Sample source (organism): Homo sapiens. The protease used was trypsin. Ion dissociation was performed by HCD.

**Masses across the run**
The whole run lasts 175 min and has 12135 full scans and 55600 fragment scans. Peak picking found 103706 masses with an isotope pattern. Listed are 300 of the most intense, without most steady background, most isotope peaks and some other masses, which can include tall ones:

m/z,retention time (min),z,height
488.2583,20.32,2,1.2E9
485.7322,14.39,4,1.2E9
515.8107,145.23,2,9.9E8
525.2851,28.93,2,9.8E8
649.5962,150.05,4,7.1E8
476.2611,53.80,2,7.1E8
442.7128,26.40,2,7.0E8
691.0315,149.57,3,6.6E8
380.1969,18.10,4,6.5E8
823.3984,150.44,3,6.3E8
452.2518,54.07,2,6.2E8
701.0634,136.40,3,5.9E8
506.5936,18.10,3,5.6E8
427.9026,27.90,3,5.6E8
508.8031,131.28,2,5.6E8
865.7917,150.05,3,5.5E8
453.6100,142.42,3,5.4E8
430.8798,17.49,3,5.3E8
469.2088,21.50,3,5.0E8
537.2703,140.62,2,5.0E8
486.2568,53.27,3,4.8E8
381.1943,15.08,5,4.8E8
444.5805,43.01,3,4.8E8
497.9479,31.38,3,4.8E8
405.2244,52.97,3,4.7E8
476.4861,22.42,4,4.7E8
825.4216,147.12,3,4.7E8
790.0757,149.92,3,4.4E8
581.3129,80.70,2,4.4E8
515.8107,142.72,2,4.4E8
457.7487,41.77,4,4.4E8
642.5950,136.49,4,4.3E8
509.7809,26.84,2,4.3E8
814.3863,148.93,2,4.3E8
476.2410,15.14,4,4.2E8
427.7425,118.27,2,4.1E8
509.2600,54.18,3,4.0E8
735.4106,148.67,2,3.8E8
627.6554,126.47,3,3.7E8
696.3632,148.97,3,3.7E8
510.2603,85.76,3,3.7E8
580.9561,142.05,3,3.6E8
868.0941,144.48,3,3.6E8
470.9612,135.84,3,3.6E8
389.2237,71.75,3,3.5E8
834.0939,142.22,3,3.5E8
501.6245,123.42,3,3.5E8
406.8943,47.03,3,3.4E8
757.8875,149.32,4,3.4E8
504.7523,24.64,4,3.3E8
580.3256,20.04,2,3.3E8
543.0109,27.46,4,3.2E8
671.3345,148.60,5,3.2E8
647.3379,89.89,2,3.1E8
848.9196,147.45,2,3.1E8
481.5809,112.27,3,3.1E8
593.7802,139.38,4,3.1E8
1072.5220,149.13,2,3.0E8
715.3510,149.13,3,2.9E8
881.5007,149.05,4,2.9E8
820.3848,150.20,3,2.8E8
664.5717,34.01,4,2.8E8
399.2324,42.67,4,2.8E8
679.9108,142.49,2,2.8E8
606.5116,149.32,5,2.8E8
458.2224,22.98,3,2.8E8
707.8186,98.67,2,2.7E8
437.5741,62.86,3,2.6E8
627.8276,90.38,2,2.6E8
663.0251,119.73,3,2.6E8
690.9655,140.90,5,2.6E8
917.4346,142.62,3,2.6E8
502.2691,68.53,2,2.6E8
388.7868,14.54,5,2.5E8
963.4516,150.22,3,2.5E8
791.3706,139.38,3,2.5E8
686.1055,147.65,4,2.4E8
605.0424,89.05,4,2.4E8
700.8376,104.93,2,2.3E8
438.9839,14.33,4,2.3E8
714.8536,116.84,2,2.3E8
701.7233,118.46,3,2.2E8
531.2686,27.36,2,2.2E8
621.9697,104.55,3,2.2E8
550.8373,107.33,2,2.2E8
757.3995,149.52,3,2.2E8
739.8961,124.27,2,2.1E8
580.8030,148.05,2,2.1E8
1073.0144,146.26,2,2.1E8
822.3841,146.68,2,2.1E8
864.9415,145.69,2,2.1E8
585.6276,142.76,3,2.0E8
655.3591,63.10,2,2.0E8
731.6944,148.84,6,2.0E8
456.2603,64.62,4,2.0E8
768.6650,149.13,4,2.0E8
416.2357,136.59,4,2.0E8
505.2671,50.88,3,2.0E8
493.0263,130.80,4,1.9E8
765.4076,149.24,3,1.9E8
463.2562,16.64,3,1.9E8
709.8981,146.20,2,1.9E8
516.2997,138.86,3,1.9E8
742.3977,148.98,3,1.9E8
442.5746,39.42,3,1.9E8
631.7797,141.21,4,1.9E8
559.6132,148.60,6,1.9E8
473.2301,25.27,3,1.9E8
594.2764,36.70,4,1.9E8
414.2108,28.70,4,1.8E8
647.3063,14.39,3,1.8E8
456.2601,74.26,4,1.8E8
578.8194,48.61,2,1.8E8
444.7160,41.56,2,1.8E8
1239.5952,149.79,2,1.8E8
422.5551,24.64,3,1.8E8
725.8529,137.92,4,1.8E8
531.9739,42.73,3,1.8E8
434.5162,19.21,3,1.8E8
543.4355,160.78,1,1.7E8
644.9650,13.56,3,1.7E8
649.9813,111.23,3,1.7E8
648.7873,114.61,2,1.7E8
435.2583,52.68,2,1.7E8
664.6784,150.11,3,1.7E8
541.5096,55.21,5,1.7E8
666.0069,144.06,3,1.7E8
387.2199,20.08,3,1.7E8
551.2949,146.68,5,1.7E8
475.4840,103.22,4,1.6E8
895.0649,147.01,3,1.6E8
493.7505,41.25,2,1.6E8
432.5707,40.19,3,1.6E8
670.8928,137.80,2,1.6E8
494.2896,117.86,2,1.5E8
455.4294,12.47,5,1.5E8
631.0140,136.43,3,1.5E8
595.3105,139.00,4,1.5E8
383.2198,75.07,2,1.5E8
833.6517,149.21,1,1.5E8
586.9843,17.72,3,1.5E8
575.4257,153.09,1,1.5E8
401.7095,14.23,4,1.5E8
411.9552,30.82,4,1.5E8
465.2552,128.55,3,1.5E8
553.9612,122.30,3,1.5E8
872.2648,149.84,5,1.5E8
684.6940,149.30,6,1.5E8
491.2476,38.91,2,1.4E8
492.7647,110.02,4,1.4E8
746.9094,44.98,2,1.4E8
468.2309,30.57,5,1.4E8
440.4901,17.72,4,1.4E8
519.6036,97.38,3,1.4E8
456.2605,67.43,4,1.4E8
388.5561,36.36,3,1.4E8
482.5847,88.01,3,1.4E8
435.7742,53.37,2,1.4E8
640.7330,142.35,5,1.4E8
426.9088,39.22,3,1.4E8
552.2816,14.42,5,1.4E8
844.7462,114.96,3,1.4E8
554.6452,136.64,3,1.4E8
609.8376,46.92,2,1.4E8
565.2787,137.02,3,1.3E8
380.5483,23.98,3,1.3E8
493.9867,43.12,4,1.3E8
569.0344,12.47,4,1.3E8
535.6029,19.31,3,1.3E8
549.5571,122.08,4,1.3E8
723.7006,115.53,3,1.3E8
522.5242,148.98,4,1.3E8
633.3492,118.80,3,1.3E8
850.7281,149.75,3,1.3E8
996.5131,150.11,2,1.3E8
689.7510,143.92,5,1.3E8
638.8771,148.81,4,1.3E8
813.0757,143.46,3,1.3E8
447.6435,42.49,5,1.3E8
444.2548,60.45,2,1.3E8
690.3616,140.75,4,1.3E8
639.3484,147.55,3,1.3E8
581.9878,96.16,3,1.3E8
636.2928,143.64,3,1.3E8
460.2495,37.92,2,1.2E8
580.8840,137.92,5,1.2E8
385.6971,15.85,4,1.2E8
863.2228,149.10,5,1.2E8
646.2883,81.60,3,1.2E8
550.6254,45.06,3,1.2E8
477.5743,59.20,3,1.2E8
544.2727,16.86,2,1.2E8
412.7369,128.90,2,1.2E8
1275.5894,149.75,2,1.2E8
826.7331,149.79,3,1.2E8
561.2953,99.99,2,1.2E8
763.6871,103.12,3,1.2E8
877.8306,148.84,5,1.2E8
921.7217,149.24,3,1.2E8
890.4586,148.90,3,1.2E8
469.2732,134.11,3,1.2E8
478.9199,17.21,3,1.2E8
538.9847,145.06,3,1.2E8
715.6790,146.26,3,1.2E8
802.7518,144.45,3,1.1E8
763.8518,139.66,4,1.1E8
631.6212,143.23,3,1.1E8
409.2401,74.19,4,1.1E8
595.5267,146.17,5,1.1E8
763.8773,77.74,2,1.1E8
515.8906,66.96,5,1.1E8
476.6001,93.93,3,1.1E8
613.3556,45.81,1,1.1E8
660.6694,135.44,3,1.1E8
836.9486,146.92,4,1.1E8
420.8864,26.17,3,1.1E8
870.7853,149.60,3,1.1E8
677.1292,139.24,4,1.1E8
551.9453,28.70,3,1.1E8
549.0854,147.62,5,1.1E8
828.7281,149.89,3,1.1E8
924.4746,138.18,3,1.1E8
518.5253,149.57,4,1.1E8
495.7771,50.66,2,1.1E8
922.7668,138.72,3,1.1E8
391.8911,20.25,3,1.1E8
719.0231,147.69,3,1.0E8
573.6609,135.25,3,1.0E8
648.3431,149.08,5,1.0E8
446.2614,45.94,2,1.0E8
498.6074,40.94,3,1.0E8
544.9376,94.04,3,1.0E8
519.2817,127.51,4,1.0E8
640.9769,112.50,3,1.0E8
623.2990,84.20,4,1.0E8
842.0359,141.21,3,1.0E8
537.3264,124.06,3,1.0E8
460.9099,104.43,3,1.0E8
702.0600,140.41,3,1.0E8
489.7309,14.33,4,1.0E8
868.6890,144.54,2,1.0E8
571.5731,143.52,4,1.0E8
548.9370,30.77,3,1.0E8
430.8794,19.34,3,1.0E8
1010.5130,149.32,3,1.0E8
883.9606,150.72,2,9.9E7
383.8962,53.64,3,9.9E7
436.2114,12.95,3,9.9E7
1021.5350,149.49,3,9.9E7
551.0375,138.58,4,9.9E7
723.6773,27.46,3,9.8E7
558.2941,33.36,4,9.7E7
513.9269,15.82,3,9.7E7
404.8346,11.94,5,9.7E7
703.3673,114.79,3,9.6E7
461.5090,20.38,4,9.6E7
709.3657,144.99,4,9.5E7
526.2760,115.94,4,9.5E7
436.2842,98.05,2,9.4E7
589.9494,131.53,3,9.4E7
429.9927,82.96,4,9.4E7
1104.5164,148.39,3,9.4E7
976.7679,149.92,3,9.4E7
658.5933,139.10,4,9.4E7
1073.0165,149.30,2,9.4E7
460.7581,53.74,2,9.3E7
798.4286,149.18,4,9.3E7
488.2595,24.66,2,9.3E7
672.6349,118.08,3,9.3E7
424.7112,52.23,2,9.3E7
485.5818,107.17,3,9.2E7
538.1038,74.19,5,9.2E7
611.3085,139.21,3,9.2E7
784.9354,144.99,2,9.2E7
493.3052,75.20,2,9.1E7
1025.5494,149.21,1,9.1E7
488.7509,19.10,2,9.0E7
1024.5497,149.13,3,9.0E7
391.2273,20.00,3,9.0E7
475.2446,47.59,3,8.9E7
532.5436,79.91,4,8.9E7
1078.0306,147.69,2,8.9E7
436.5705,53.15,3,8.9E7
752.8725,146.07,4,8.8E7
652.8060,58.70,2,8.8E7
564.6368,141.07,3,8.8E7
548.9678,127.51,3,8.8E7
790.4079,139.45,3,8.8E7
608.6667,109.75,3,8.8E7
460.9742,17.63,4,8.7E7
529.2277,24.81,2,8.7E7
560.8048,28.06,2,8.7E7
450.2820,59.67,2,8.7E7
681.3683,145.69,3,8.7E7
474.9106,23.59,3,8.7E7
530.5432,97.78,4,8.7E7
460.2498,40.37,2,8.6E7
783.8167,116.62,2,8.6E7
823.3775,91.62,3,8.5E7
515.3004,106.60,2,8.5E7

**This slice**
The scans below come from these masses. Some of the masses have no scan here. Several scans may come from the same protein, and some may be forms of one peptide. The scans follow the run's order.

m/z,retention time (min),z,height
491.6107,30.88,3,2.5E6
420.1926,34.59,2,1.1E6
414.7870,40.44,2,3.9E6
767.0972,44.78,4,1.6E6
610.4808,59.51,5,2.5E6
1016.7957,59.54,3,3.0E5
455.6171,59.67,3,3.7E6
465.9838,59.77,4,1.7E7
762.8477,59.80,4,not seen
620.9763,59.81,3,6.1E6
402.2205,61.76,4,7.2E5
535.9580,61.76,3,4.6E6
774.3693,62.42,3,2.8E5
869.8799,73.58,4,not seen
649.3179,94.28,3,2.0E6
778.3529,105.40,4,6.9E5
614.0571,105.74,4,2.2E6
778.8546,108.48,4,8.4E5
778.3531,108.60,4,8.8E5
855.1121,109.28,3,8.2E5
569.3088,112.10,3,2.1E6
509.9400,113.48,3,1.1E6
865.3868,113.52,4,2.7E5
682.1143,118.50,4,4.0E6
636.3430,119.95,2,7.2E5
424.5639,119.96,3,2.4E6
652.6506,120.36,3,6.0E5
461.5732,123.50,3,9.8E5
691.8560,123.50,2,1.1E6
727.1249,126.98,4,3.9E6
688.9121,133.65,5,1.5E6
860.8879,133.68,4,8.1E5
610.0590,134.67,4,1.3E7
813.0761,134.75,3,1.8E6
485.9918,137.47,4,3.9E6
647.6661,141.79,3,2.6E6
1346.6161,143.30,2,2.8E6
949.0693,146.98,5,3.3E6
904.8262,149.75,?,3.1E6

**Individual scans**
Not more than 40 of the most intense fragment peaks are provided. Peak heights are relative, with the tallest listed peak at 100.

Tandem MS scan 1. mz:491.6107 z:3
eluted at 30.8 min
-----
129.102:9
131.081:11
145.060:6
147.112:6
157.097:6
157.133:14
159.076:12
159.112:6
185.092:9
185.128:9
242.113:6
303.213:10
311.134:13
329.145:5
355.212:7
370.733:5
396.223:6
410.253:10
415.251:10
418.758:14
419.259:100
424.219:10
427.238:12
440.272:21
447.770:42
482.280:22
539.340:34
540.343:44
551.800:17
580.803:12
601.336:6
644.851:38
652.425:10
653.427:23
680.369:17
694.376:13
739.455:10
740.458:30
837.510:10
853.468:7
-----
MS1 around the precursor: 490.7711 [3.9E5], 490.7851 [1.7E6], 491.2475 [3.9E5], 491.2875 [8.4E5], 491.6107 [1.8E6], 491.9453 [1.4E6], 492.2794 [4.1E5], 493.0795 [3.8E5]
Identified fragments:
147.11: y1
303.21: y2
415.25: y7 2+
551.80: y10 2+
601.34: y11 2+
644.85: y12 2+
680.37: y13 2+
185.13: b2
129.10: y1-H2O
370.73: y6-H2O 2+
157.13: a2
Likeliest peptide: LASVSADAEVARRK (almost certain)

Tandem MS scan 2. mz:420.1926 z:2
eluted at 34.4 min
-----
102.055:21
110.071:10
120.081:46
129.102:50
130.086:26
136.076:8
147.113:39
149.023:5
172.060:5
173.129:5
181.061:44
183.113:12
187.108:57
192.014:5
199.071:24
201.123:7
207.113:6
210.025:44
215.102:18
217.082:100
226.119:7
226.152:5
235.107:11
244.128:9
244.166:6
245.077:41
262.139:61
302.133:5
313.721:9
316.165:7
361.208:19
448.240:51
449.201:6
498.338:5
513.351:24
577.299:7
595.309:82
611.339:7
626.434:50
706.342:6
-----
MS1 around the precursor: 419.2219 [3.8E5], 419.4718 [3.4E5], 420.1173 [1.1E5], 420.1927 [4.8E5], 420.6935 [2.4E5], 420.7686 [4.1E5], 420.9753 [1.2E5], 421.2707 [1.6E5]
Identified fragments:
147.11: y1
262.14: y2
361.21: y3
448.24: y4
595.31: y5
245.08: b2
129.10: y1-H2O
130.09: y1-NH3
244.13: y2-H2O
577.30: y5-H2O
706.34: y6-H2O
217.08: a2
187.11: int SV
207.11: int FS-CO
215.10: int VD
235.11: int FS
302.13: int SVD
449.20: int FSVD
102.06: imm E
120.08: imm F
Likeliest peptide: DEFSVDK (almost certain)

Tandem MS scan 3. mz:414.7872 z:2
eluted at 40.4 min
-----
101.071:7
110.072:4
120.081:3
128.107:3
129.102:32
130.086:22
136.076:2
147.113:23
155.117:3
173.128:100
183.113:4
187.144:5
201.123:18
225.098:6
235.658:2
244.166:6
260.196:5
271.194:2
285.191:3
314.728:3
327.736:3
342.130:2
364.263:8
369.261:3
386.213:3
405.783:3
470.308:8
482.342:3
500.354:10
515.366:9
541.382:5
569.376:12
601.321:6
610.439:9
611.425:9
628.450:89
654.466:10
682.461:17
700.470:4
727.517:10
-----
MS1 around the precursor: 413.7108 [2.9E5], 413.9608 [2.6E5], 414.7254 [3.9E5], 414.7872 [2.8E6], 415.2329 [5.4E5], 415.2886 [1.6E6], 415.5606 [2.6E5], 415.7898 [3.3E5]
Identified fragments:
147.11: y1
260.20: y2
515.37: y4
628.45: y5
314.73: y5 2+
727.52: y6
364.26: y6 2+
201.12: b2
470.31: b4
235.66: b4 2+
569.38: b5
285.19: b5 2+
682.46: b6
129.10: y1-H2O
130.09: y1-NH3
611.43: y5-NH3
183.11: b2-H2O
173.13: a2
541.38: a5
654.47: a6
405.78: precursor-H2O 2+
369.26: int VIR
482.34: int IRVL
Likeliest peptide: TVIRVLK (almost certain)

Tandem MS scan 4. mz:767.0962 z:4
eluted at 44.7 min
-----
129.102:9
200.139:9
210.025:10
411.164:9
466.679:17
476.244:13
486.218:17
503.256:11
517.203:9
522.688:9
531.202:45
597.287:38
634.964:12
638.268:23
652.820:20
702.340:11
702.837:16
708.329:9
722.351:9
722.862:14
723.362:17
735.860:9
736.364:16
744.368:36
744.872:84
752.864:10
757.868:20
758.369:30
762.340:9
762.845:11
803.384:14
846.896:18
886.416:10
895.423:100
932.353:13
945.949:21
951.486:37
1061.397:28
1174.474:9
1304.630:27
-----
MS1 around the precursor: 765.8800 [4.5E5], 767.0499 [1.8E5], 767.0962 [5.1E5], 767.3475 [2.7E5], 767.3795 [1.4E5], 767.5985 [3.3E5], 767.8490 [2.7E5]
Identified fragments:
503.26: y8 2+
1304.63: y11
652.82: y11 2+
752.86: y13 2+
803.38: y14 2+
846.90: y15 2+
895.42: y16 2+
597.29: y16 3+
945.95: y17 2+
932.35: b7
466.68: b7 2+
1061.40: b8
531.20: b8 2+
1174.47: b9
638.27: b10 2+
129.10: y1-H2O
708.33: y12-H2O 2+
886.42: y16-H2O 2+
522.69: b8-NH3 2+
762.34: precursor-H2O 4+
486.22: int PSTAE
Likeliest peptide: M[Oxidation]EFHDQQELTPSTAEPSDQKEKESEK with an M+1 precursor (highly likely)

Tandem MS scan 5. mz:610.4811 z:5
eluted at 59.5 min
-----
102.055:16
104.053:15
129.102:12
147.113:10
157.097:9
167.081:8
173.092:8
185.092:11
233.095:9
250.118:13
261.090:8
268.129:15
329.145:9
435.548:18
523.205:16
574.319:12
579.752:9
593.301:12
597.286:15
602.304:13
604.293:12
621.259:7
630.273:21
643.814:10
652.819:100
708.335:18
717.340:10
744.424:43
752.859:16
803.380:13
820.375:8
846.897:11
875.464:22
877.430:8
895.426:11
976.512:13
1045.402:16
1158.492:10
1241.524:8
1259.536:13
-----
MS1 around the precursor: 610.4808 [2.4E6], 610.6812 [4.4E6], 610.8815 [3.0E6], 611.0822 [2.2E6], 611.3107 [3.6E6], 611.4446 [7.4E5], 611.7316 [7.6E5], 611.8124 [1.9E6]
Identified fragments:
147.11: y1
604.29: y10 2+
652.82: y11 2+
435.55: y11 3+
717.34: y12 2+
752.86: y13 2+
803.38: y14 2+
846.90: y15 2+
895.43: y16 2+
597.29: y16 3+
261.09: b2
1045.40: b8
523.21: b8 2+
1158.49: b9
579.75: b9 2+
1259.54: b10
630.27: b10 2+
129.10: y1-H2O
173.09: y3-H2O 2+
643.81: y11-H2O 2+
708.34: y12-H2O 2+
1241.52: b10-H2O
233.10: a2
157.10: int PS-CO
167.08: int PS-H2O
185.09: int PS
102.06: imm E
104.05: imm M
Likeliest peptide: MEFHDQQELTPSTAEPSDQKEKESEK (highly likely)

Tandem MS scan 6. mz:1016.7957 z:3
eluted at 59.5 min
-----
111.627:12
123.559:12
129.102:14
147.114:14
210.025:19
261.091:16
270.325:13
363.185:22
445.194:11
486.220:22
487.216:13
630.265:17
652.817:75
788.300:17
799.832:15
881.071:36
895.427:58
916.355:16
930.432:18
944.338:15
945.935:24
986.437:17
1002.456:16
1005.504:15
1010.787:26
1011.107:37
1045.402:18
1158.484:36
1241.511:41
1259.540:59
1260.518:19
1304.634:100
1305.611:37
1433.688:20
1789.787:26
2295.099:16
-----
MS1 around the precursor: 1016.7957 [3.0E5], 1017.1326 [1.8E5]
Same neutral mass as scan 5, at another charge and at about the same time. The peaks in common include scan 5's b2, b8, b9, b10, b10 2+, y1, y11 2+ and y16 2+.
Identified fragments:
147.11: y1
363.19: y3
1005.50: y8
1304.63: y11
652.82: y11 2+
1433.69: y12
895.43: y16 2+
945.94: y17 2+
881.07: y23 3+
261.09: b2
788.30: b6
916.36: b7
1045.40: b8
1158.48: b9
1259.54: b10
630.27: b10 2+
129.10: y1-H2O
1241.51: b10-H2O
799.83: b14-NH3 2+
1010.79: precursor-H2O 3+
1011.11: precursor-NH3 3+
486.22: int PSTAE
Likeliest peptide: MEFHDQQELTPSTAEPSDQKEKESEK (highly likely)

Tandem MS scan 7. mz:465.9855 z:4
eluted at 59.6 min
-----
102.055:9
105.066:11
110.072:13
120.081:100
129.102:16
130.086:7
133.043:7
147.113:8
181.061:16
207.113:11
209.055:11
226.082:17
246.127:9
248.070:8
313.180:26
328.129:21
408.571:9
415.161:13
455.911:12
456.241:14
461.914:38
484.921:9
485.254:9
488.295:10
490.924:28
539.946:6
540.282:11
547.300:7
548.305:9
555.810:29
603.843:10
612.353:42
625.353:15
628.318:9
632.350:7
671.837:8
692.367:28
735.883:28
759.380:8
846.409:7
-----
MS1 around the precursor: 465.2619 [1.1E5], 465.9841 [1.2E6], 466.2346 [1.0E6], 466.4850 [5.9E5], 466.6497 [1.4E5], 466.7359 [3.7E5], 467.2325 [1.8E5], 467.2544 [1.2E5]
Identified fragments:
147.11: y1
488.30: y4
625.35: y5
313.18: y5 2+
555.81: y9 2+
612.35: y10 2+
408.57: y10 3+
692.37: y11 2+
461.91: y11 3+
735.88: y12 2+
490.92: y12 3+
539.95: y13 3+
129.10: y1-H2O
130.09: y1-NH3
547.30: y9-NH3 2+
603.84: y10-NH3 2+
226.08: b2-H2O
102.06: a1
248.07: int SC[Carbamidomethyl]
110.07: imm H
120.08: imm F
133.04: imm C(cam)
540.28: y13 3+ M+1
Likeliest peptide: ENFSC[Carbamidomethyl]LTRLDHNRAK (almost certain)

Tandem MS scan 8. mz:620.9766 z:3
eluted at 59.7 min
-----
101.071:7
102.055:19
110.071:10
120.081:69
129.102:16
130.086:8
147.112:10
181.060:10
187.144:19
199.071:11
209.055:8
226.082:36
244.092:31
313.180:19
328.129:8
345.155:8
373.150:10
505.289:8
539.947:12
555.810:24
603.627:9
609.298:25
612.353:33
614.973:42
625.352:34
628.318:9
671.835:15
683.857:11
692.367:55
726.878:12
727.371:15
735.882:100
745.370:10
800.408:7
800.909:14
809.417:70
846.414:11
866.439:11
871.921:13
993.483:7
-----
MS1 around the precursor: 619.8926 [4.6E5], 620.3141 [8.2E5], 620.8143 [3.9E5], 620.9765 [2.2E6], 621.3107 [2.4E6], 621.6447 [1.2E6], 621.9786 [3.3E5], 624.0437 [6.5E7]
Same neutral mass as scan 7, at another charge and at about the same time. The peaks in common include scan 7's y1, y5, y5 2+, y9 2+, y10 2+, y11 2+, y12 2+ and y13 3+.
Identified fragments:
147.11: y1
625.35: y5
313.18: y5 2+
505.29: y8 2+
555.81: y9 2+
612.35: y10 2+
692.37: y11 2+
735.88: y12 2+
809.42: y13 2+
539.95: y13 3+
866.44: y14 2+
244.09: b2
129.10: y1-H2O
130.09: y1-NH3
683.86: y11-NH3 2+
726.88: y12-H2O 2+
727.37: y12-NH3 2+
800.41: y13-H2O 2+
800.91: y13-NH3 2+
226.08: b2-H2O
373.15: b3-H2O
102.06: a1
614.97: precursor-H2O 3+
110.07: imm H
120.08: imm F
Likeliest peptide: ENFSC[Carbamidomethyl]LTRLDHNRAK (almost certain)

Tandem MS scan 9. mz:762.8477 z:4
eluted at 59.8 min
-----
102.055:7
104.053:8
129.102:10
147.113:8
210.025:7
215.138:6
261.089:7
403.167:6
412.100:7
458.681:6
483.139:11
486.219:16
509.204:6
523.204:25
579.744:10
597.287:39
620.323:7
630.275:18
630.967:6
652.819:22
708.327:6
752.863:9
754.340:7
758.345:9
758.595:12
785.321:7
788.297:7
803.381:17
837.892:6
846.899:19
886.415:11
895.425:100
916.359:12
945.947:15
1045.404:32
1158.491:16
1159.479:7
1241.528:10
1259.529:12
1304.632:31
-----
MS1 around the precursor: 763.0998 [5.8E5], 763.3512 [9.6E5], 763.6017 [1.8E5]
The same neutral mass as scan 6, in a different charge state and at about the same time. Recurring here: that scan's b9, b10, b10 2+, y1, y11, y11 2+, y16 2+ and y17 2+.
Identified fragments:
147.11: y1
620.32: y5
1304.63: y11
652.82: y11 2+
752.86: y13 2+
803.38: y14 2+
846.90: y15 2+
895.43: y16 2+
597.29: y16 3+
945.95: y17 2+
630.97: y17 3+
261.09: b2
788.30: b6
916.36: b7
458.68: b7 2+
1045.40: b8
523.20: b8 2+
1158.49: b9
579.74: b9 2+
1259.53: b10
630.28: b10 2+
129.10: y1-H2O
708.33: y12-H2O 2+
837.89: y15-H2O 2+
886.42: y16-H2O 2+
1241.53: b10-H2O
758.35: precursor-H2O 4+
758.60: precursor-NH3 4+
215.14: int LT
486.22: int PSTAE
102.06: imm E
104.05: imm M
Likeliest peptide: MEFHDQQELTPSTAEPSDQKEKESEK (highly likely)

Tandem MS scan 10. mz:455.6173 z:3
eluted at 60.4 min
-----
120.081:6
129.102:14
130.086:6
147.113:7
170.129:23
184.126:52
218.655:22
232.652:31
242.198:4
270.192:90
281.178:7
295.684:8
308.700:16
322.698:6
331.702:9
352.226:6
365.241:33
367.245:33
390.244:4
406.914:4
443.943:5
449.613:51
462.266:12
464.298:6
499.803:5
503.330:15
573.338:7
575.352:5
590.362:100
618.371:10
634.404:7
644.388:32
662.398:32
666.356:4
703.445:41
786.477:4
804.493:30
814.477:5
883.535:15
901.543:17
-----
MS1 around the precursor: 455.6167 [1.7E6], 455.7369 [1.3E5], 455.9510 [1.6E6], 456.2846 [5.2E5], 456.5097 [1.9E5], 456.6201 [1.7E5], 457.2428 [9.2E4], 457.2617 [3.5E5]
Identified fragments:
147.11: y1
390.24: y3
503.33: y4
590.36: y5
295.68: y5 2+
703.45: y6
352.23: y6 2+
804.49: y7
901.54: y8
499.80: y9 2+
270.19: b2
367.25: b3
184.13: b3 2+
464.30: b4
232.65: b4 2+
281.18: b5 2+
662.40: b6
331.70: b6 2+
129.10: y1-H2O
130.09: y1-NH3
573.34: y5-NH3
786.48: y7-H2O
883.54: y8-H2O
644.39: b6-H2O
322.70: b6-H2O 2+
242.20: a2
634.40: a6
449.61: precursor-H2O 3+
Likeliest peptide: RLPPPTISLRSK (almost certain)

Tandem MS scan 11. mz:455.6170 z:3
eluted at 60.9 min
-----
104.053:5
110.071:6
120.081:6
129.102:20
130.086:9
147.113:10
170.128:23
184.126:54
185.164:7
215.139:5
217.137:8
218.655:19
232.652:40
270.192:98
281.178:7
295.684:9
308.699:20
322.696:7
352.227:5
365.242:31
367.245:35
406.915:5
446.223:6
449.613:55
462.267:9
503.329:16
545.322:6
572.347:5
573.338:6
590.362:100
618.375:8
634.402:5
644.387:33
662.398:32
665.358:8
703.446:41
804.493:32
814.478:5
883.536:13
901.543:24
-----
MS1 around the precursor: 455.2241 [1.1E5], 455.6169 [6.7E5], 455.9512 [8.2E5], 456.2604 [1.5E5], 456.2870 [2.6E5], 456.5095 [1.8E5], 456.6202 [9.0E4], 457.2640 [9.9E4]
The same precursor as scan 10. Shared peaks include scan 10's y1, y4, y5, y5 2+, y6, y6 2+, y7 and y8.
Identified fragments:
147.11: y1
503.33: y4
590.36: y5
295.68: y5 2+
703.45: y6
352.23: y6 2+
804.49: y7
901.54: y8
270.19: b2
367.25: b3
184.13: b3 2+
232.65: b4 2+
281.18: b5 2+
662.40: b6
129.10: y1-H2O
130.09: y1-NH3
572.35: y5-H2O
573.34: y5-NH3
883.54: y8-H2O
644.39: b6-H2O
322.70: b6-H2O 2+
634.40: a6
449.61: precursor-H2O 3+
215.14: int TI
Likeliest peptide: RLPPPTISLRSK (almost certain)

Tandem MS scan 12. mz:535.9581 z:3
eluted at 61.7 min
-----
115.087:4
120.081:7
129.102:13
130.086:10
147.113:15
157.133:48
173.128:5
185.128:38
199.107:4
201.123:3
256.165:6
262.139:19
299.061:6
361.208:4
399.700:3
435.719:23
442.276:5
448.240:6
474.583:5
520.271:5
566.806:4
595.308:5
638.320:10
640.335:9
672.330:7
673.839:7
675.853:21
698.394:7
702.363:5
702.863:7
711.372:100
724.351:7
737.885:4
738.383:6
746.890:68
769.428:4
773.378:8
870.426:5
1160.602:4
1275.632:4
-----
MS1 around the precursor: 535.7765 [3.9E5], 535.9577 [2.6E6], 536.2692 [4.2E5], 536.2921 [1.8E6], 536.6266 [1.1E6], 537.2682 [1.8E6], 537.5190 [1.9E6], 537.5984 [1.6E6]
Relative to scan 2, this peptide measures about 766.48 Da heavier. The peaks in common include that scan's y1, y2, y3, y4 and y5.
Identified fragments:
147.11: y1
262.14: y2
361.21: y3
448.24: y4
595.31: y5
724.35: y6
640.34: y11 2+
675.85: y12 2+
711.37: y13 2+
474.58: y13 3+
746.89: y14 2+
185.13: b2
256.17: b3
129.10: y1-H2O
130.09: y1-NH3
702.36: y13-H2O 2+
702.86: y13-NH3 2+
737.89: y14-H2O 2+
738.38: y14-NH3 2+
157.13: a2
120.08: imm F
Likeliest peptide: LAAAGRVKDEFSVDK (almost certain)

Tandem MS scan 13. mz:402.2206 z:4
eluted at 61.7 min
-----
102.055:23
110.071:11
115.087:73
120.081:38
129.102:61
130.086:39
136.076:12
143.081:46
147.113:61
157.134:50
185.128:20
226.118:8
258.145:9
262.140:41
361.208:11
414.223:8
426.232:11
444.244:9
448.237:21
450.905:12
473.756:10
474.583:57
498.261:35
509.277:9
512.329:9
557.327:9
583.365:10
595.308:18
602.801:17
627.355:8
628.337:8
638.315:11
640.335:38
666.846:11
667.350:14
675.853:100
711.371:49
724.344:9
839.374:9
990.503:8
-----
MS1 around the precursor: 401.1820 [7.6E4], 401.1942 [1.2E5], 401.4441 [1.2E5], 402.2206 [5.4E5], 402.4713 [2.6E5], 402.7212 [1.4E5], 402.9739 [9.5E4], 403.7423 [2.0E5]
The same neutral mass as scan 12, in a different charge state and at about the same time. Shared peaks include that scan's y3, y4, y5, y6, y11 2+, y12 2+, y13 2+ and y13 3+.
Identified fragments:
147.11: y1
262.14: y2
361.21: y3
448.24: y4
595.31: y5
724.34: y6
839.37: y7
640.34: y11 2+
675.85: y12 2+
450.91: y12 3+
711.37: y13 2+
474.58: y13 3+
498.26: y14 3+
185.13: b2
129.10: y1-H2O
130.09: y1-NH3
666.85: y12-H2O 2+
157.13: a2
115.09: int AA-CO
143.08: int AA
102.06: imm E
120.08: imm F
667.35: y12-H2O 2+ M+1
Likeliest peptide: LAAAGRVKDEFSVDK (almost certain)

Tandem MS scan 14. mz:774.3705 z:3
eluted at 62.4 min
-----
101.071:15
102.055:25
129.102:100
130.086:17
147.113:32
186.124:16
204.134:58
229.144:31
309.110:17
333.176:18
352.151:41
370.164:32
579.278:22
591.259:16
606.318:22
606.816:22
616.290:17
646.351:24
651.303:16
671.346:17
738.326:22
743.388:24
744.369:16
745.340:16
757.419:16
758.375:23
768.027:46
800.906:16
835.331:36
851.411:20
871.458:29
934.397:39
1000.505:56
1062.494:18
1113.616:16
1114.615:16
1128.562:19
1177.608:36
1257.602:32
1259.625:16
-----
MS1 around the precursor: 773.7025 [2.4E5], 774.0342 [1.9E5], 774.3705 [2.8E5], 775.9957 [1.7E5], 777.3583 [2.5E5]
Identified fragments:
147.11: y1
204.13: y2
333.18: y3
591.26: y5
835.33: y7
934.40: y8
1062.49: y9
671.35: b6
758.38: b7
871.46: b8
1000.51: b9
1128.56: b10
1257.60: b11
129.10: y1-H2O
130.09: y1-NH3
186.12: y2-H2O
768.03: precursor-NH3 3+
101.07: imm Q
102.06: imm E
Likeliest peptide: NASRIESLEQEKVDEEEEGK with an M+2 precursor (almost certain)

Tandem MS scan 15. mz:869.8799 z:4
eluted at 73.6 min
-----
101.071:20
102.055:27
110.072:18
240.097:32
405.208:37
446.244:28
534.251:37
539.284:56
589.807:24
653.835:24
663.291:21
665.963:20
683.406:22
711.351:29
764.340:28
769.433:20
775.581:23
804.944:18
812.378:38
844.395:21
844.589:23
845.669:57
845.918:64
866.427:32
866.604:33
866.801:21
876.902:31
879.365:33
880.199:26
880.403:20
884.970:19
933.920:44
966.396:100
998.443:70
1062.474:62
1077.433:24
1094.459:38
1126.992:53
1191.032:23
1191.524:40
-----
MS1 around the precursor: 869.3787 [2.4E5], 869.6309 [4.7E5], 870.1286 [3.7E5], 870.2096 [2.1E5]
Identified fragments:
405.21: y4
534.25: y5
663.29: y6
764.34: y7
879.37: y8
966.40: y9
1094.46: y10
446.24: b8 2+
539.28: b9 2+
589.81: b10 2+
653.84: b11 2+
711.35: b12 2+
812.38: b14 2+
876.90: b15 2+
933.92: b16 2+
998.44: b17 2+
665.96: b17 3+
1062.47: b18 2+
1126.99: b19 2+
1191.03: b20 2+
1077.43: y10-NH3
101.07: imm Q
102.06: imm E
1191.52: b20 2+ M+1
Likeliest peptide: RRSTGVSFWTQDSDENEQEQQSDTEEGSNK with an M+2 precursor (almost certain)

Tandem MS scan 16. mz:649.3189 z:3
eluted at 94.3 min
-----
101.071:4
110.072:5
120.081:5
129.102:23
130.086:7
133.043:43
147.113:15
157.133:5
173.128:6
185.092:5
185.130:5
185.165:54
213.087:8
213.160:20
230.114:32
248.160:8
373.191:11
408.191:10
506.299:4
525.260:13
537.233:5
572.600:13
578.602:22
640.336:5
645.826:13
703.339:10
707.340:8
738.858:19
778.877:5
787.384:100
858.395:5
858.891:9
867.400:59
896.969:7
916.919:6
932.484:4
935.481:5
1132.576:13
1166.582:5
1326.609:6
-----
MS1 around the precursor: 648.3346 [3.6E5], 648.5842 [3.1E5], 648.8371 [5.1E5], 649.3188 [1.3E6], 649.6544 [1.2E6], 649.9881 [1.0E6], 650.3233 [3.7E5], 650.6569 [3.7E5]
Identified fragments:
147.11: y1
248.16: y2
408.19: y3
537.23: y4
707.34: y6
645.83: y11 2+
703.34: y12 2+
738.86: y13 2+
787.38: y14 2+
525.26: y14 3+
867.40: y15 2+
578.60: y15 3+
213.16: b2
373.19: b3
129.10: y1-H2O
130.09: y1-NH3
778.88: y14-NH3 2+
858.40: y15-H2O 2+
858.89: y15-NH3 2+
185.17: a2
133.04: imm C(cam)
Likeliest peptide: LVC[Carbamidomethyl]PADNLRAEGLEC[Carbamidomethyl]TK (almost certain)

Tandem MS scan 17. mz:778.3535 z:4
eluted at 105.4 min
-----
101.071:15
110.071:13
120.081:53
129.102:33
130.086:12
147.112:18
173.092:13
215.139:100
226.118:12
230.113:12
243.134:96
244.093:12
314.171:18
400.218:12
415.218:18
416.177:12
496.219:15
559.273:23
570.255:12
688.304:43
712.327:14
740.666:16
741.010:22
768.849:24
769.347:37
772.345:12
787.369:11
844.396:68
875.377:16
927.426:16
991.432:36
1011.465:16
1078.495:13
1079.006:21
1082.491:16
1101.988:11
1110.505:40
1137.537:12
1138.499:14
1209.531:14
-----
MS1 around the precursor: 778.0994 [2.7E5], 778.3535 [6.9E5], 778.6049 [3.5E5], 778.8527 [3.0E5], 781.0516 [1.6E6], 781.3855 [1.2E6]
Identified fragments:
147.11: y1
688.30: y6
787.37: y7
844.40: y8
991.43: y9
496.22: y9 2+
1138.50: y10
1209.53: y11
875.38: y16 2+
1110.51: y21 2+
740.67: y21 3+
243.13: b2
314.17: b3
415.22: b4
129.10: y1-H2O
130.09: y1-NH3
1101.99: y21-NH3 2+
215.14: a2
173.09: int AT
226.12: int PQ
230.11: int TQ
244.09: int QD
400.22: int PSSK
416.18: int ATQD
101.07: imm Q
110.07: imm H
120.08: imm F
Likeliest peptide: LEATQDMTPSSKAPQEADAFM[Oxidation]GVESGHMK with an M+1 precursor (highly likely)

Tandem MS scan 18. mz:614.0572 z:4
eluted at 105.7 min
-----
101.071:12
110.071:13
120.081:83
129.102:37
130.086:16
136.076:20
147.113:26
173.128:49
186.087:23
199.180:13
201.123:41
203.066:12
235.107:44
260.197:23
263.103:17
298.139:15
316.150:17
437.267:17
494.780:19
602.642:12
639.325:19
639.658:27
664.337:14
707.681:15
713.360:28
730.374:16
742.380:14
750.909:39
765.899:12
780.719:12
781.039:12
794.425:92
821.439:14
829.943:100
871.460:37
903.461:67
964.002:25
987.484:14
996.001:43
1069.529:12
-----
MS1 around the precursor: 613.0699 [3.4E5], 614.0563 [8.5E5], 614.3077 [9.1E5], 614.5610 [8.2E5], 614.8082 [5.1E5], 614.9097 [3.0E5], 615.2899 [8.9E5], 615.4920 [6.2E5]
Identified fragments:
147.11: y1
260.20: y2
437.27: y7 2+
494.78: y8 2+
750.91: y13 2+
794.43: y14 2+
829.94: y15 2+
903.46: y16 2+
602.64: y16 3+
996.00: y18 2+
664.34: y18 3+
1069.53: y19 2+
713.36: y19 3+
780.72: y21 3+
201.12: b2
316.15: b3
129.10: y1-H2O
130.09: y1-NH3
871.46: y16-CH4SO 2+
964.00: y18-CH4SO 2+
987.48: y18-NH3 2+
298.14: b3-H2O
173.13: a2
186.09: int GQ
203.07: int SD
235.11: int DF-CO
263.10: int DF
101.07: imm Q
120.08: imm F
Likeliest peptide: ISDFGQM[Oxidation]ASGLNIDDRRATELK (almost certain)

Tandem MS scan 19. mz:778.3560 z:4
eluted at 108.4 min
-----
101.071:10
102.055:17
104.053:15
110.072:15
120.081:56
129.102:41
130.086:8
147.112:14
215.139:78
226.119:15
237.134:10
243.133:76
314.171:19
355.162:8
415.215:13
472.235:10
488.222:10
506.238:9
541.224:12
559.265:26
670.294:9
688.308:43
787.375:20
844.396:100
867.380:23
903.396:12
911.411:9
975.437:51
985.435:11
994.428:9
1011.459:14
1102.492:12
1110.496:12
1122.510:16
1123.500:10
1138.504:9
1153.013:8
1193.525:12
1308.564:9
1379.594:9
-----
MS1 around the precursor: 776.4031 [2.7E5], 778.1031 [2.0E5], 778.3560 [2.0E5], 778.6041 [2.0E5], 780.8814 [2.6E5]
Identified fragments:
147.11: y1
472.24: y4
559.27: y5
688.31: y6
787.38: y7
844.40: y8
975.44: y9
488.22: y9 2+
1122.51: y10
1193.53: y11
1308.56: y12
1379.59: y13
867.38: y16 2+
1102.49: y21 2+
1153.01: y22 2+
243.13: b2
314.17: b3
415.22: b4
129.10: y1-H2O
130.09: y1-NH3
670.29: y6-H2O
985.44: b9-H2O
215.14: a2
226.12: int PQ
355.16: int PQE
541.22: int PQEAD
101.07: imm Q
102.06: imm E
104.05: imm M
110.07: imm H
120.08: imm F
Likeliest peptide: LEATQDM[Oxidation]TPSSKAPQEADAFMGVESGHMK with an M+1 precursor (about even) or LEATQDMTP[Oxidation]SSKAPQEADAFMGVESGHMK with an M+1 precursor (about even)
These differ only in where the modification sits.

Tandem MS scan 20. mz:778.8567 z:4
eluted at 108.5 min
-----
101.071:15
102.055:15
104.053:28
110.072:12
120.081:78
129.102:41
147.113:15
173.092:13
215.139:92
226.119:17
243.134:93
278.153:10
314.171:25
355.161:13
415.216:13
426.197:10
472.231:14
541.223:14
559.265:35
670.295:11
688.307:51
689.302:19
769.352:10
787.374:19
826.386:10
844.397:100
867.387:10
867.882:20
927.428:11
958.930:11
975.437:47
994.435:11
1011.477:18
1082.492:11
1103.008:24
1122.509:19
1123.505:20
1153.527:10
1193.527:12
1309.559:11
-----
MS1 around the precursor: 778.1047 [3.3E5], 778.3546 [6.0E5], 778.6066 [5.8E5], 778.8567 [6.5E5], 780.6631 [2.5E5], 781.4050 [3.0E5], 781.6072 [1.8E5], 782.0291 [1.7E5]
Identified fragments:
147.11: y1
278.15: y2
472.23: y4
559.27: y5
688.31: y6
787.37: y7
844.40: y8
975.44: y9
1122.51: y10
867.39: y16 2+
243.13: b2
314.17: b3
415.22: b4
958.93: b18 2+
129.10: y1-H2O
670.30: y6-H2O
826.39: y8-H2O
215.14: a2
173.09: int AT
226.12: int PQ
355.16: int PQE
426.20: int APQE
541.22: int PQEAD
101.07: imm Q
102.06: imm E
104.05: imm M
110.07: imm H
120.08: imm F
867.88: y16 2+ M+1
1123.51: y10 M+1
Likeliest peptide: LEATQDM[Oxidation]TPSSKAPQEADAFMGVESGHMK with an M+3 precursor (more likely than not) or LEATQDMTP[Oxidation]SSKAPQEADAFMGVESGHMK with an M+3 precursor (less likely)
These differ only in where the modification sits.

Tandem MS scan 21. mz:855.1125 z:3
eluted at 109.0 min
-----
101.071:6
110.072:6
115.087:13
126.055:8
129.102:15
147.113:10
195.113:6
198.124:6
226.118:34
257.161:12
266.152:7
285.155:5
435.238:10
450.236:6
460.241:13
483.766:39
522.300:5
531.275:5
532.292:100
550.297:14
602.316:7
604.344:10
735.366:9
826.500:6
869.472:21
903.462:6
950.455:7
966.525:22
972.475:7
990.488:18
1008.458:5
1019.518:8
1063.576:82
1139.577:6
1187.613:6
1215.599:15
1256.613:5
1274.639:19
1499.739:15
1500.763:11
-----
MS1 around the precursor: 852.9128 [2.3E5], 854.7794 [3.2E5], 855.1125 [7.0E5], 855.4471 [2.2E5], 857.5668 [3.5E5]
Identified fragments:
147.11: y1
460.24: y4
531.28: y5
602.32: y6
869.47: y9
435.24: y9 2+
966.53: y10
483.77: y10 2+
1063.58: y11
532.29: y11 2+
1139.58: y24 2+
285.16: b4
550.30: b7
1019.52: b12
1187.61: b14
1274.64: b15
1499.74: b17
129.10: y1-H2O
1256.61: b15-H2O
257.16: a4
522.30: a7
195.11: int PP
198.12: int PQ-CO
226.12: int PQ
266.15: int PPA
450.24: int PPAPS
101.07: imm Q
Likeliest peptide: GGGLPPAPSPTSPASPQPPPAVAAPSEK with an M+1 precursor (highly likely)

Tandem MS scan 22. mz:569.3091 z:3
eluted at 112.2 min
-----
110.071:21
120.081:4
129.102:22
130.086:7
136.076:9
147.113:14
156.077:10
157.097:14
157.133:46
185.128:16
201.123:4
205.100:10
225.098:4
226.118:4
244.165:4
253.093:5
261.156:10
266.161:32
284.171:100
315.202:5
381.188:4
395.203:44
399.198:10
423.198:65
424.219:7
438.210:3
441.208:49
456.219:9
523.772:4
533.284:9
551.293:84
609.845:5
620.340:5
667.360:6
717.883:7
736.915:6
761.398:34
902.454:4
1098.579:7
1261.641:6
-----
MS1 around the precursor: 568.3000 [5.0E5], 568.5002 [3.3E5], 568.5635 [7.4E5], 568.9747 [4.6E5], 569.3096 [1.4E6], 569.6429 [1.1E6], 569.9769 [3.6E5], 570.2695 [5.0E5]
Identified fragments:
147.11: y1
261.16: y2
424.22: y3
620.34: y5
609.85: y10 2+
667.36: y11 2+
717.88: y12 2+
761.40: y13 2+
185.13: b2
129.10: y1-H2O
130.09: y1-NH3
157.13: a2
244.17: a3
136.08: imm Y
Likeliest peptide: ALSTDSIERLPVYNK (almost certain)

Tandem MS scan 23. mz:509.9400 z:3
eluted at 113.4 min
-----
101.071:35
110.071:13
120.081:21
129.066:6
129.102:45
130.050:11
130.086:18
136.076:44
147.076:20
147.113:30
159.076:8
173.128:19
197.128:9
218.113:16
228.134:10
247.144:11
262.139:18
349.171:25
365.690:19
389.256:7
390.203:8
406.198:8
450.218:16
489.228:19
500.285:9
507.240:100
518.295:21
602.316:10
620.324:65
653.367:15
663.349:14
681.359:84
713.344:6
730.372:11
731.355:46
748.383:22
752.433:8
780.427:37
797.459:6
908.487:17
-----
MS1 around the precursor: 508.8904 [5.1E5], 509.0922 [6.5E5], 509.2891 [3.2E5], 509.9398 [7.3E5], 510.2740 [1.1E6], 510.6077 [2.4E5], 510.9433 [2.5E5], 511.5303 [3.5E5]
Identified fragments:
147.11: y1
262.14: y2
349.17: y3
450.22: y4
507.24: y5
620.32: y6
748.38: y7
389.26: b3
518.30: b4
681.36: b5
780.43: b6
908.49: b7
129.10: y1-H2O
130.09: y1-NH3
489.23: y5-H2O
602.32: y6-H2O
730.37: y7-H2O
731.36: y7-NH3
365.69: y7-H2O 2+
500.29: b4-H2O
663.35: b5-H2O
653.37: a5
752.43: a6
159.08: int GT
228.13: int VQ
390.20: int FLE
406.20: int LEY
101.07: imm Q
120.08: imm F
136.08: imm Y
Likeliest peptide: KFLEYVQLGTSDK (almost certain)

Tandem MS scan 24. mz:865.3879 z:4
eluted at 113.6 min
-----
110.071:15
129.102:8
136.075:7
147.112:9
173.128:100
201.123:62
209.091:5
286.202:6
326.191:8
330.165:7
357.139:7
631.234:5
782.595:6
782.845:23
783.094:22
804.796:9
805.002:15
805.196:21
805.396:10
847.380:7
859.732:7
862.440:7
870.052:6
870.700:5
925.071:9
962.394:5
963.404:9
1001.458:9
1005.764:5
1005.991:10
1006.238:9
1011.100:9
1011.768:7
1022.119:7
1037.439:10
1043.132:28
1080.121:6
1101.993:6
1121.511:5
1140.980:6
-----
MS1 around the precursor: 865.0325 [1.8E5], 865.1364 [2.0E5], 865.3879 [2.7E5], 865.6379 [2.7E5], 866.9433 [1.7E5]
Identified fragments:
147.11: y1
847.38: y7
962.39: y8
1101.99: y19 2+
870.05: y22 3+
1043.13: y27 3+
782.60: y27 4+
201.12: b2
330.17: b3
129.10: y1-H2O
173.13: a2
357.14: int PGSD
110.07: imm H
136.08: imm Y
782.85: y27 4+ M+1
783.09: y27 4+ M+2
963.40: y8 M+1
Likeliest peptide: SIEPGSDYYELSDTRESVHESIDTMSPM[Oxidation]HK with an M+2 precursor (less likely) or SIEPGSDYYELSDTRESVHESIDTM[Oxidation]SPMHK with an M+2 precursor (less likely) or SIEPGSDYYELSDTRESVHESIDTMSP[Oxidation]MHK with an M+2 precursor (less likely)
These differ only in where the modification sits.

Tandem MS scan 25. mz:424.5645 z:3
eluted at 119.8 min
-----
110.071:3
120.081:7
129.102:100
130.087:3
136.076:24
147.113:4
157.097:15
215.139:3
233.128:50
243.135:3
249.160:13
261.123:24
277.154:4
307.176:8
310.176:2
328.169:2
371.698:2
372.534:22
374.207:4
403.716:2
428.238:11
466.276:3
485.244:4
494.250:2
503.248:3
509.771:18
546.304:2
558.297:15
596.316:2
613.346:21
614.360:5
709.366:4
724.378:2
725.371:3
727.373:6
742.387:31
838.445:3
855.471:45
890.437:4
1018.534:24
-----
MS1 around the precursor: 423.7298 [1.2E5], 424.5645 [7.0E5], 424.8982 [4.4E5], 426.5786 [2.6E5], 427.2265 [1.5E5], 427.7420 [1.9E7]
Identified fragments:
147.11: y1
310.18: y2
466.28: y3
613.35: y4
307.18: y4 2+
742.39: y5
371.70: y5 2+
855.47: y6
428.24: y6 2+
1018.53: y7
509.77: y7 2+
558.30: y8 2+
372.53: y8 3+
157.10: b2
130.09: y1-NH3
596.32: y4-NH3
724.38: y5-H2O
838.45: y6-NH3
129.10: a2
215.14: int LE-CO
233.13: int PY-CO
243.14: int LE
249.16: int YL-CO
261.12: int PY
277.15: int YL
374.21: int PYL
503.25: int PYLE
546.30: int LEFR
120.08: imm F
136.08: imm Y
Likeliest peptide: GVPYLEFRYK (almost certain)

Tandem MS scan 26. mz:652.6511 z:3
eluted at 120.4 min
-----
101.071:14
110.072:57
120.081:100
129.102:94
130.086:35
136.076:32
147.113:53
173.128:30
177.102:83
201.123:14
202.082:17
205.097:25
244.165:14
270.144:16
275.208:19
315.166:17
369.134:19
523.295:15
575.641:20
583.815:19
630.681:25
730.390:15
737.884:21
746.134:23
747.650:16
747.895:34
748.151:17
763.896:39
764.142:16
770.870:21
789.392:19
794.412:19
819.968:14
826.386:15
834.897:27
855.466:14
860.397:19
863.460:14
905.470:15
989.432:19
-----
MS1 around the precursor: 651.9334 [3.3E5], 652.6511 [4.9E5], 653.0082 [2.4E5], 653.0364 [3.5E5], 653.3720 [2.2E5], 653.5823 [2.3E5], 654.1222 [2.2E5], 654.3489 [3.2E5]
Identified fragments:
147.11: y1
770.87: y12 2+
834.90: y13 2+
129.10: y1-H2O
130.09: y1-NH3
826.39: y13-NH3 2+
270.14: b3-H2O
101.07: imm Q
120.08: imm F
Likeliest peptide: SSIQELFEM[Oxidation]RVDDKDK (about even)

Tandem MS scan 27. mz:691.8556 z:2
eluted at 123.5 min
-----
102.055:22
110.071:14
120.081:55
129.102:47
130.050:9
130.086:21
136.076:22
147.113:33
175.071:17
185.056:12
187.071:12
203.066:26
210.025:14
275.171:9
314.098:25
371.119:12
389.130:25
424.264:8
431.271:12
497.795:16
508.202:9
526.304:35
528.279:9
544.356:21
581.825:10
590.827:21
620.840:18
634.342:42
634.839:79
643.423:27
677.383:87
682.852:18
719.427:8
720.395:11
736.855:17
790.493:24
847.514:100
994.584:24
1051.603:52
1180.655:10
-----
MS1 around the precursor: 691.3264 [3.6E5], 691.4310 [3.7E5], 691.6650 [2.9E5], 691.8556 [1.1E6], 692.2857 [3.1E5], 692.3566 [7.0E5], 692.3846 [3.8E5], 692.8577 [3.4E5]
Identified fragments:
147.11: y1
275.17: y3
431.27: y4
544.36: y5
643.42: y6
790.49: y7
847.51: y8
424.26: y8 2+
994.58: y9
497.80: y9 2+
1051.60: y10
526.30: y10 2+
1180.66: y11
590.83: y11 2+
634.34: y12 2+
203.07: b2
389.13: b4
129.10: y1-H2O
130.09: y1-NH3
581.83: y11-H2O 2+
185.06: b2-H2O
314.10: b3-H2O
371.12: b4-H2O
175.07: a2
682.85: precursor-H2O 2+
187.07: int EG
102.06: imm E
120.08: imm F
Likeliest peptide: DSEGFGFVLRGAK (almost certain)

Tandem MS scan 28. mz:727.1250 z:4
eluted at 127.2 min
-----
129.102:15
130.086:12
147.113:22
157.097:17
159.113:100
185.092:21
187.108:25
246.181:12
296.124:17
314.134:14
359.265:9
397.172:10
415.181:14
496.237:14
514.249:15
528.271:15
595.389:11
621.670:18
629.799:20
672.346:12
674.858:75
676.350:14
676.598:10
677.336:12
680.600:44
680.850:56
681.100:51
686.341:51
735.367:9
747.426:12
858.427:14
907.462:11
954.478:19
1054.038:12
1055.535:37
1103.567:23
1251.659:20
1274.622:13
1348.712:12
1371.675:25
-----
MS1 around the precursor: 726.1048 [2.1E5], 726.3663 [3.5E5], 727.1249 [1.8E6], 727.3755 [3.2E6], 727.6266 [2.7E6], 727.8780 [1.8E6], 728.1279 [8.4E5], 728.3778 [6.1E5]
Identified fragments:
147.11: y1
246.18: y2
359.27: y3
595.39: y5
1055.54: y9
528.27: y9 2+
1251.66: y11
1348.71: y12
674.86: y12 2+
621.67: y17 3+
1054.04: y19 2+
1103.57: y20 2+
680.60: y25 4+
187.11: b2
129.10: y1-H2O
130.09: y1-NH3
1371.68: b26-NH3 2+
159.11: a2
157.10: int PS-CO
185.09: int PS
296.12: int PSE-H2O
314.13: int PSE
415.18: int PSET
514.25: int PSETV
680.85: y25 4+ M+1
681.10: y25 4+ M+2
Likeliest peptide: SVPSETVVEDSRTGLPPVTDEN[Deamidated]HVIVK (highly likely)

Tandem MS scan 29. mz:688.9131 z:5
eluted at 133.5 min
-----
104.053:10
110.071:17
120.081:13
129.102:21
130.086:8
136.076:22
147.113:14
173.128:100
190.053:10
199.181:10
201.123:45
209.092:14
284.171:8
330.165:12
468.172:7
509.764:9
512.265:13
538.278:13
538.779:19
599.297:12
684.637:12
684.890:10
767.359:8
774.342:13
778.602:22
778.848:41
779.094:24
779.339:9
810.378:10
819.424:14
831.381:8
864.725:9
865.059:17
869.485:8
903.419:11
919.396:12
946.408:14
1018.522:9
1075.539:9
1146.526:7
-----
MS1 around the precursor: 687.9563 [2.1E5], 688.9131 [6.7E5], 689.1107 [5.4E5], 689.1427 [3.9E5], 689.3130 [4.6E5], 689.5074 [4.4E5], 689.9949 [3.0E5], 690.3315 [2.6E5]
Identified fragments:
147.11: y1
284.17: y2
512.27: y4
599.30: y5
831.38: y7
946.41: y8
1146.53: y10
767.36: y20 3+
810.38: y21 3+
864.73: y22 3+
201.12: b2
330.17: b3
129.10: y1-H2O
130.09: y1-NH3
173.13: a2
104.05: imm M
110.07: imm H
136.08: imm Y
865.06: y22 3+ M+1
Likeliest peptide: SIEPGSDYYELSDTRESVHESIDTMSPMHK (highly likely)

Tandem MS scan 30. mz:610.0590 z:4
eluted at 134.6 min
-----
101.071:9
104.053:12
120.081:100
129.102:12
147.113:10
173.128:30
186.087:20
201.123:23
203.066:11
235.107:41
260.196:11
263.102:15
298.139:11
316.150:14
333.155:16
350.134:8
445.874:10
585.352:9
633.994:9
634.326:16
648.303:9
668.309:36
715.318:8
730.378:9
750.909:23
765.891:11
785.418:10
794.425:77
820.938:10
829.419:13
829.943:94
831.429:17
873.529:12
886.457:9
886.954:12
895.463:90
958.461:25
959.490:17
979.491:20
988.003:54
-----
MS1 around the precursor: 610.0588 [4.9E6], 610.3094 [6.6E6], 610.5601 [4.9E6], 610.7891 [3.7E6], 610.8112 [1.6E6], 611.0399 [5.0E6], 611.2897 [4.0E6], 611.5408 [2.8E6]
Compared with scan 18, the neutral mass is about 15.99 Da lighter. The peaks in common include scan 18's b2, b3, y1, y2, y13 2+, y14 2+ and y15 2+. Shifted by that mass, divided by the ion's charge: that scan's y16 2+ to 895.46, y18 2+ to 988.00.
Identified fragments:
147.11: y1
260.20: y2
873.53: y7
750.91: y13 2+
794.43: y14 2+
829.94: y15 2+
895.46: y16 2+
959.49: y17 2+
988.00: y18 2+
201.12: b2
316.15: b3
648.30: b6
129.10: y1-H2O
785.42: y14-H2O 2+
820.94: y15-H2O 2+
886.46: y16-H2O 2+
886.95: y16-NH3 2+
979.49: y18-NH3 2+
298.14: b3-H2O
173.13: a2
186.09: int GQ
203.07: int SD
235.11: int DF-CO
263.10: int DF
333.16: int FGQ
350.13: int SDF
101.07: imm Q
104.05: imm M
120.08: imm F
Likeliest peptide: ISDFGQMASGLNIDDRRATELK (almost certain)

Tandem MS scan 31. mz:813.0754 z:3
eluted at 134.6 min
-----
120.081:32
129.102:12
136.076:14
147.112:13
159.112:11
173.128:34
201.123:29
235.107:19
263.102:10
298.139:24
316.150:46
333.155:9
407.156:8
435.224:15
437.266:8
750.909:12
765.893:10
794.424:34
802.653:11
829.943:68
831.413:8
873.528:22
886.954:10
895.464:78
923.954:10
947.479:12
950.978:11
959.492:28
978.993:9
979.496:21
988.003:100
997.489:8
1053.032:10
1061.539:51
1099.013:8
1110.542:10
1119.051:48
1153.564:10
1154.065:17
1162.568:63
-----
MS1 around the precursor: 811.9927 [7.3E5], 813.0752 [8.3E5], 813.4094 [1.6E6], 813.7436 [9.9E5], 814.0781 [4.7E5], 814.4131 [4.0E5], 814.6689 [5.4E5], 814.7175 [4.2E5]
Same neutral mass as scan 30, at another charge and at about the same time. Shared peaks include that scan's y1, y7, y13 2+, y14 2+, y15 2+, y16 2+, y17 2+ and y18 2+.
Identified fragments:
147.11: y1
873.53: y7
437.27: y7 2+
750.91: y13 2+
794.42: y14 2+
829.94: y15 2+
895.46: y16 2+
959.49: y17 2+
988.00: y18 2+
1061.54: y19 2+
1119.05: y20 2+
1162.57: y21 2+
201.12: b2
316.15: b3
129.10: y1-H2O
886.95: y16-NH3 2+
950.98: y17-NH3 2+
978.99: y18-H2O 2+
979.50: y18-NH3 2+
1053.03: y19-NH3 2+
1110.54: y20-NH3 2+
1153.56: y21-H2O 2+
298.14: b3-H2O
173.13: a2
235.11: int DF-CO
263.10: int DF
333.16: int FGQ
407.16: int SDFG
120.08: imm F
1154.07: y21-H2O 2+ M+1
Likeliest peptide: ISDFGQMASGLNIDDRRATELK (almost certain)

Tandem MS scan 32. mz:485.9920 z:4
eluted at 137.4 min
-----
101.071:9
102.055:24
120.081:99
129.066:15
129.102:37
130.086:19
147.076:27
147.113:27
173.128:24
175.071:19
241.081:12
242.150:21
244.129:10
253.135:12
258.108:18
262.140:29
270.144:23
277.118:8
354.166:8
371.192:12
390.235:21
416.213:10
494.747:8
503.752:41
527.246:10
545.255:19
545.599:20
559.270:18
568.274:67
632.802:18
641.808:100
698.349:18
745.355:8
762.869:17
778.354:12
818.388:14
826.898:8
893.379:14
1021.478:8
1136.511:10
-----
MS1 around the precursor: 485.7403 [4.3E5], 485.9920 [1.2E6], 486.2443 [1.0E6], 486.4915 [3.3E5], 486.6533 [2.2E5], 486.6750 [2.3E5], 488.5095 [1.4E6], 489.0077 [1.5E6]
Identified fragments:
147.11: y1
262.14: y2
390.24: y3
253.14: y4 2+
503.75: y8 2+
568.27: y9 2+
641.81: y10 2+
698.35: y11 2+
762.87: y12 2+
826.90: y13 2+
175.07: b2
416.21: b4
545.26: b5
129.10: y1-H2O
130.09: y1-NH3
244.13: y2-H2O
494.75: y8-H2O 2+
559.27: y9-H2O 2+
632.80: y10-H2O 2+
818.39: y13-NH3 2+
270.14: b3-H2O
527.25: b5-H2O
147.08: a2
242.15: int IQ
258.11: int QE
277.12: int FE
371.19: int IQE
101.07: imm Q
102.06: imm E
120.08: imm F
Likeliest peptide: SSIQELFEMRVDDKDK with an M+1 precursor (almost certain)

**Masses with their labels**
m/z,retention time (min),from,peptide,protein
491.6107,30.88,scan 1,LASVSADAEVARRK,MAP2
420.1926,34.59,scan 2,DEFSVDK,MAP2
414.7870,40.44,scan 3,TVIRVLK,PSMA4
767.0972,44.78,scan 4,M[Oxidation]EFHDQQELTPSTAEPSDQKEKESEK with an M+1 precursor,MAP2
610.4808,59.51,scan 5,MEFHDQQELTPSTAEPSDQKEKESEK,MAP2
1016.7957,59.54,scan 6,MEFHDQQELTPSTAEPSDQKEKESEK,MAP2
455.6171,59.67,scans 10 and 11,RLPPPTISLRSK,SHANK1
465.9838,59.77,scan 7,ENFSC[Carbamidomethyl]LTRLDHNRAK,MDH1
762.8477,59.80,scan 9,MEFHDQQELTPSTAEPSDQKEKESEK,MAP2
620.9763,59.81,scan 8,ENFSC[Carbamidomethyl]LTRLDHNRAK,MDH1
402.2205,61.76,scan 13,LAAAGRVKDEFSVDK,MAP2
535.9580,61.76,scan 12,LAAAGRVKDEFSVDK,MAP2
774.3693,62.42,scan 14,NASRIESLEQEKVDEEEEGK with an M+2 precursor,PPP1R12A
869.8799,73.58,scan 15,RRSTGVSFWTQDSDENEQEQQSDTEEGSNK with an M+2 precursor,PPP1R12A
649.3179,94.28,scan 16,LVC[Carbamidomethyl]PADNLRAEGLEC[Carbamidomethyl]TK,VWF
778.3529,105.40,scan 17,LEATQDMTPSSKAPQEADAFM[Oxidation]GVESGHMK with an M+1 precursor,MAP2
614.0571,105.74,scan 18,ISDFGQM[Oxidation]ASGLNIDDRRATELK,MAP2
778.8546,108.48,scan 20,LEATQDM[Oxidation]TPSSKAPQEADAFMGVESGHMK with an M+3 precursor (site uncertain),MAP2
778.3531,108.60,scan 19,LEATQDM[Oxidation]TPSSKAPQEADAFMGVESGHMK with an M+1 precursor (site uncertain),MAP2
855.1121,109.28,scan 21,GGGLPPAPSPTSPASPQPPPAVAAPSEK with an M+1 precursor,SHANK1
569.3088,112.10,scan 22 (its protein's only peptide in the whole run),ALSTDSIERLPVYNK,PDK1 (rests on one peptide)
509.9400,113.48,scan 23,KFLEYVQLGTSDK,SHANK1
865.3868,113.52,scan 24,SIEPGSDYYELSDTRESVHESIDTMSPM[Oxidation]HK with an M+2 precursor (only a guess),"MAP2, if the peptide is right"
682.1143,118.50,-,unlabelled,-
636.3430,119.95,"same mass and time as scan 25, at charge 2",GVPYLEFRYK,SHANK1
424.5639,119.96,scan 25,GVPYLEFRYK,SHANK1
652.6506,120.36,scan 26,SSIQELFEM[Oxidation]RVDDKDK (uncertain),"MAP2, if the peptide is right"
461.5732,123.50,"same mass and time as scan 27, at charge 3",DSEGFGFVLRGAK,SHANK1
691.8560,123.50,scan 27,DSEGFGFVLRGAK,SHANK1
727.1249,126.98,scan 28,SVPSETVVEDSRTGLPPVTDEN[Deamidated]HVIVK,MAP2
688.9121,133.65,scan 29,SIEPGSDYYELSDTRESVHESIDTMSPMHK,MAP2
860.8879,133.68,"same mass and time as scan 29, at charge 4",SIEPGSDYYELSDTRESVHESIDTMSPMHK,MAP2
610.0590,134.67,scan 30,ISDFGQMASGLNIDDRRATELK,MAP2
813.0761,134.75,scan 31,ISDFGQMASGLNIDDRRATELK,MAP2
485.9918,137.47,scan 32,SSIQELFEMRVDDKDK with an M+1 precursor,MAP2
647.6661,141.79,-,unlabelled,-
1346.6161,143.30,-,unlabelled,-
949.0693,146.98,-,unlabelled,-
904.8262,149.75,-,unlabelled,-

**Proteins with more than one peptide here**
- Scans 1, 2, 4, 5, 6, 9, 12, 13, 17, 18, 19, 20, 28, 29, 30, 31 and 32: 9 peptides of Microtubule-associated protein 2 (MAP2, P11137). These scans cover residues 159-184, 531-546, 585-614, 819-859, 919-933 and 1050-1100 of its 1827 residues. Scans 24 and 26 may belong here too.
- Scans 10, 11, 21, 23, 25 and 27: 5 peptides of SH3 and multiple ankyrin repeat domains protein 1 (SHANK1, Q9Y566). These scans cover residues 148-157, 182-194, 670-682, 776-787 and 1123-1150 of its 2161 residues.
- Scans 14 and 15: 2 peptides of Protein phosphatase 1 regulatory subunit 12A (PPP1R12A, O14974). These scans cover residues 330-349 and 850-879 of its 1030 residues.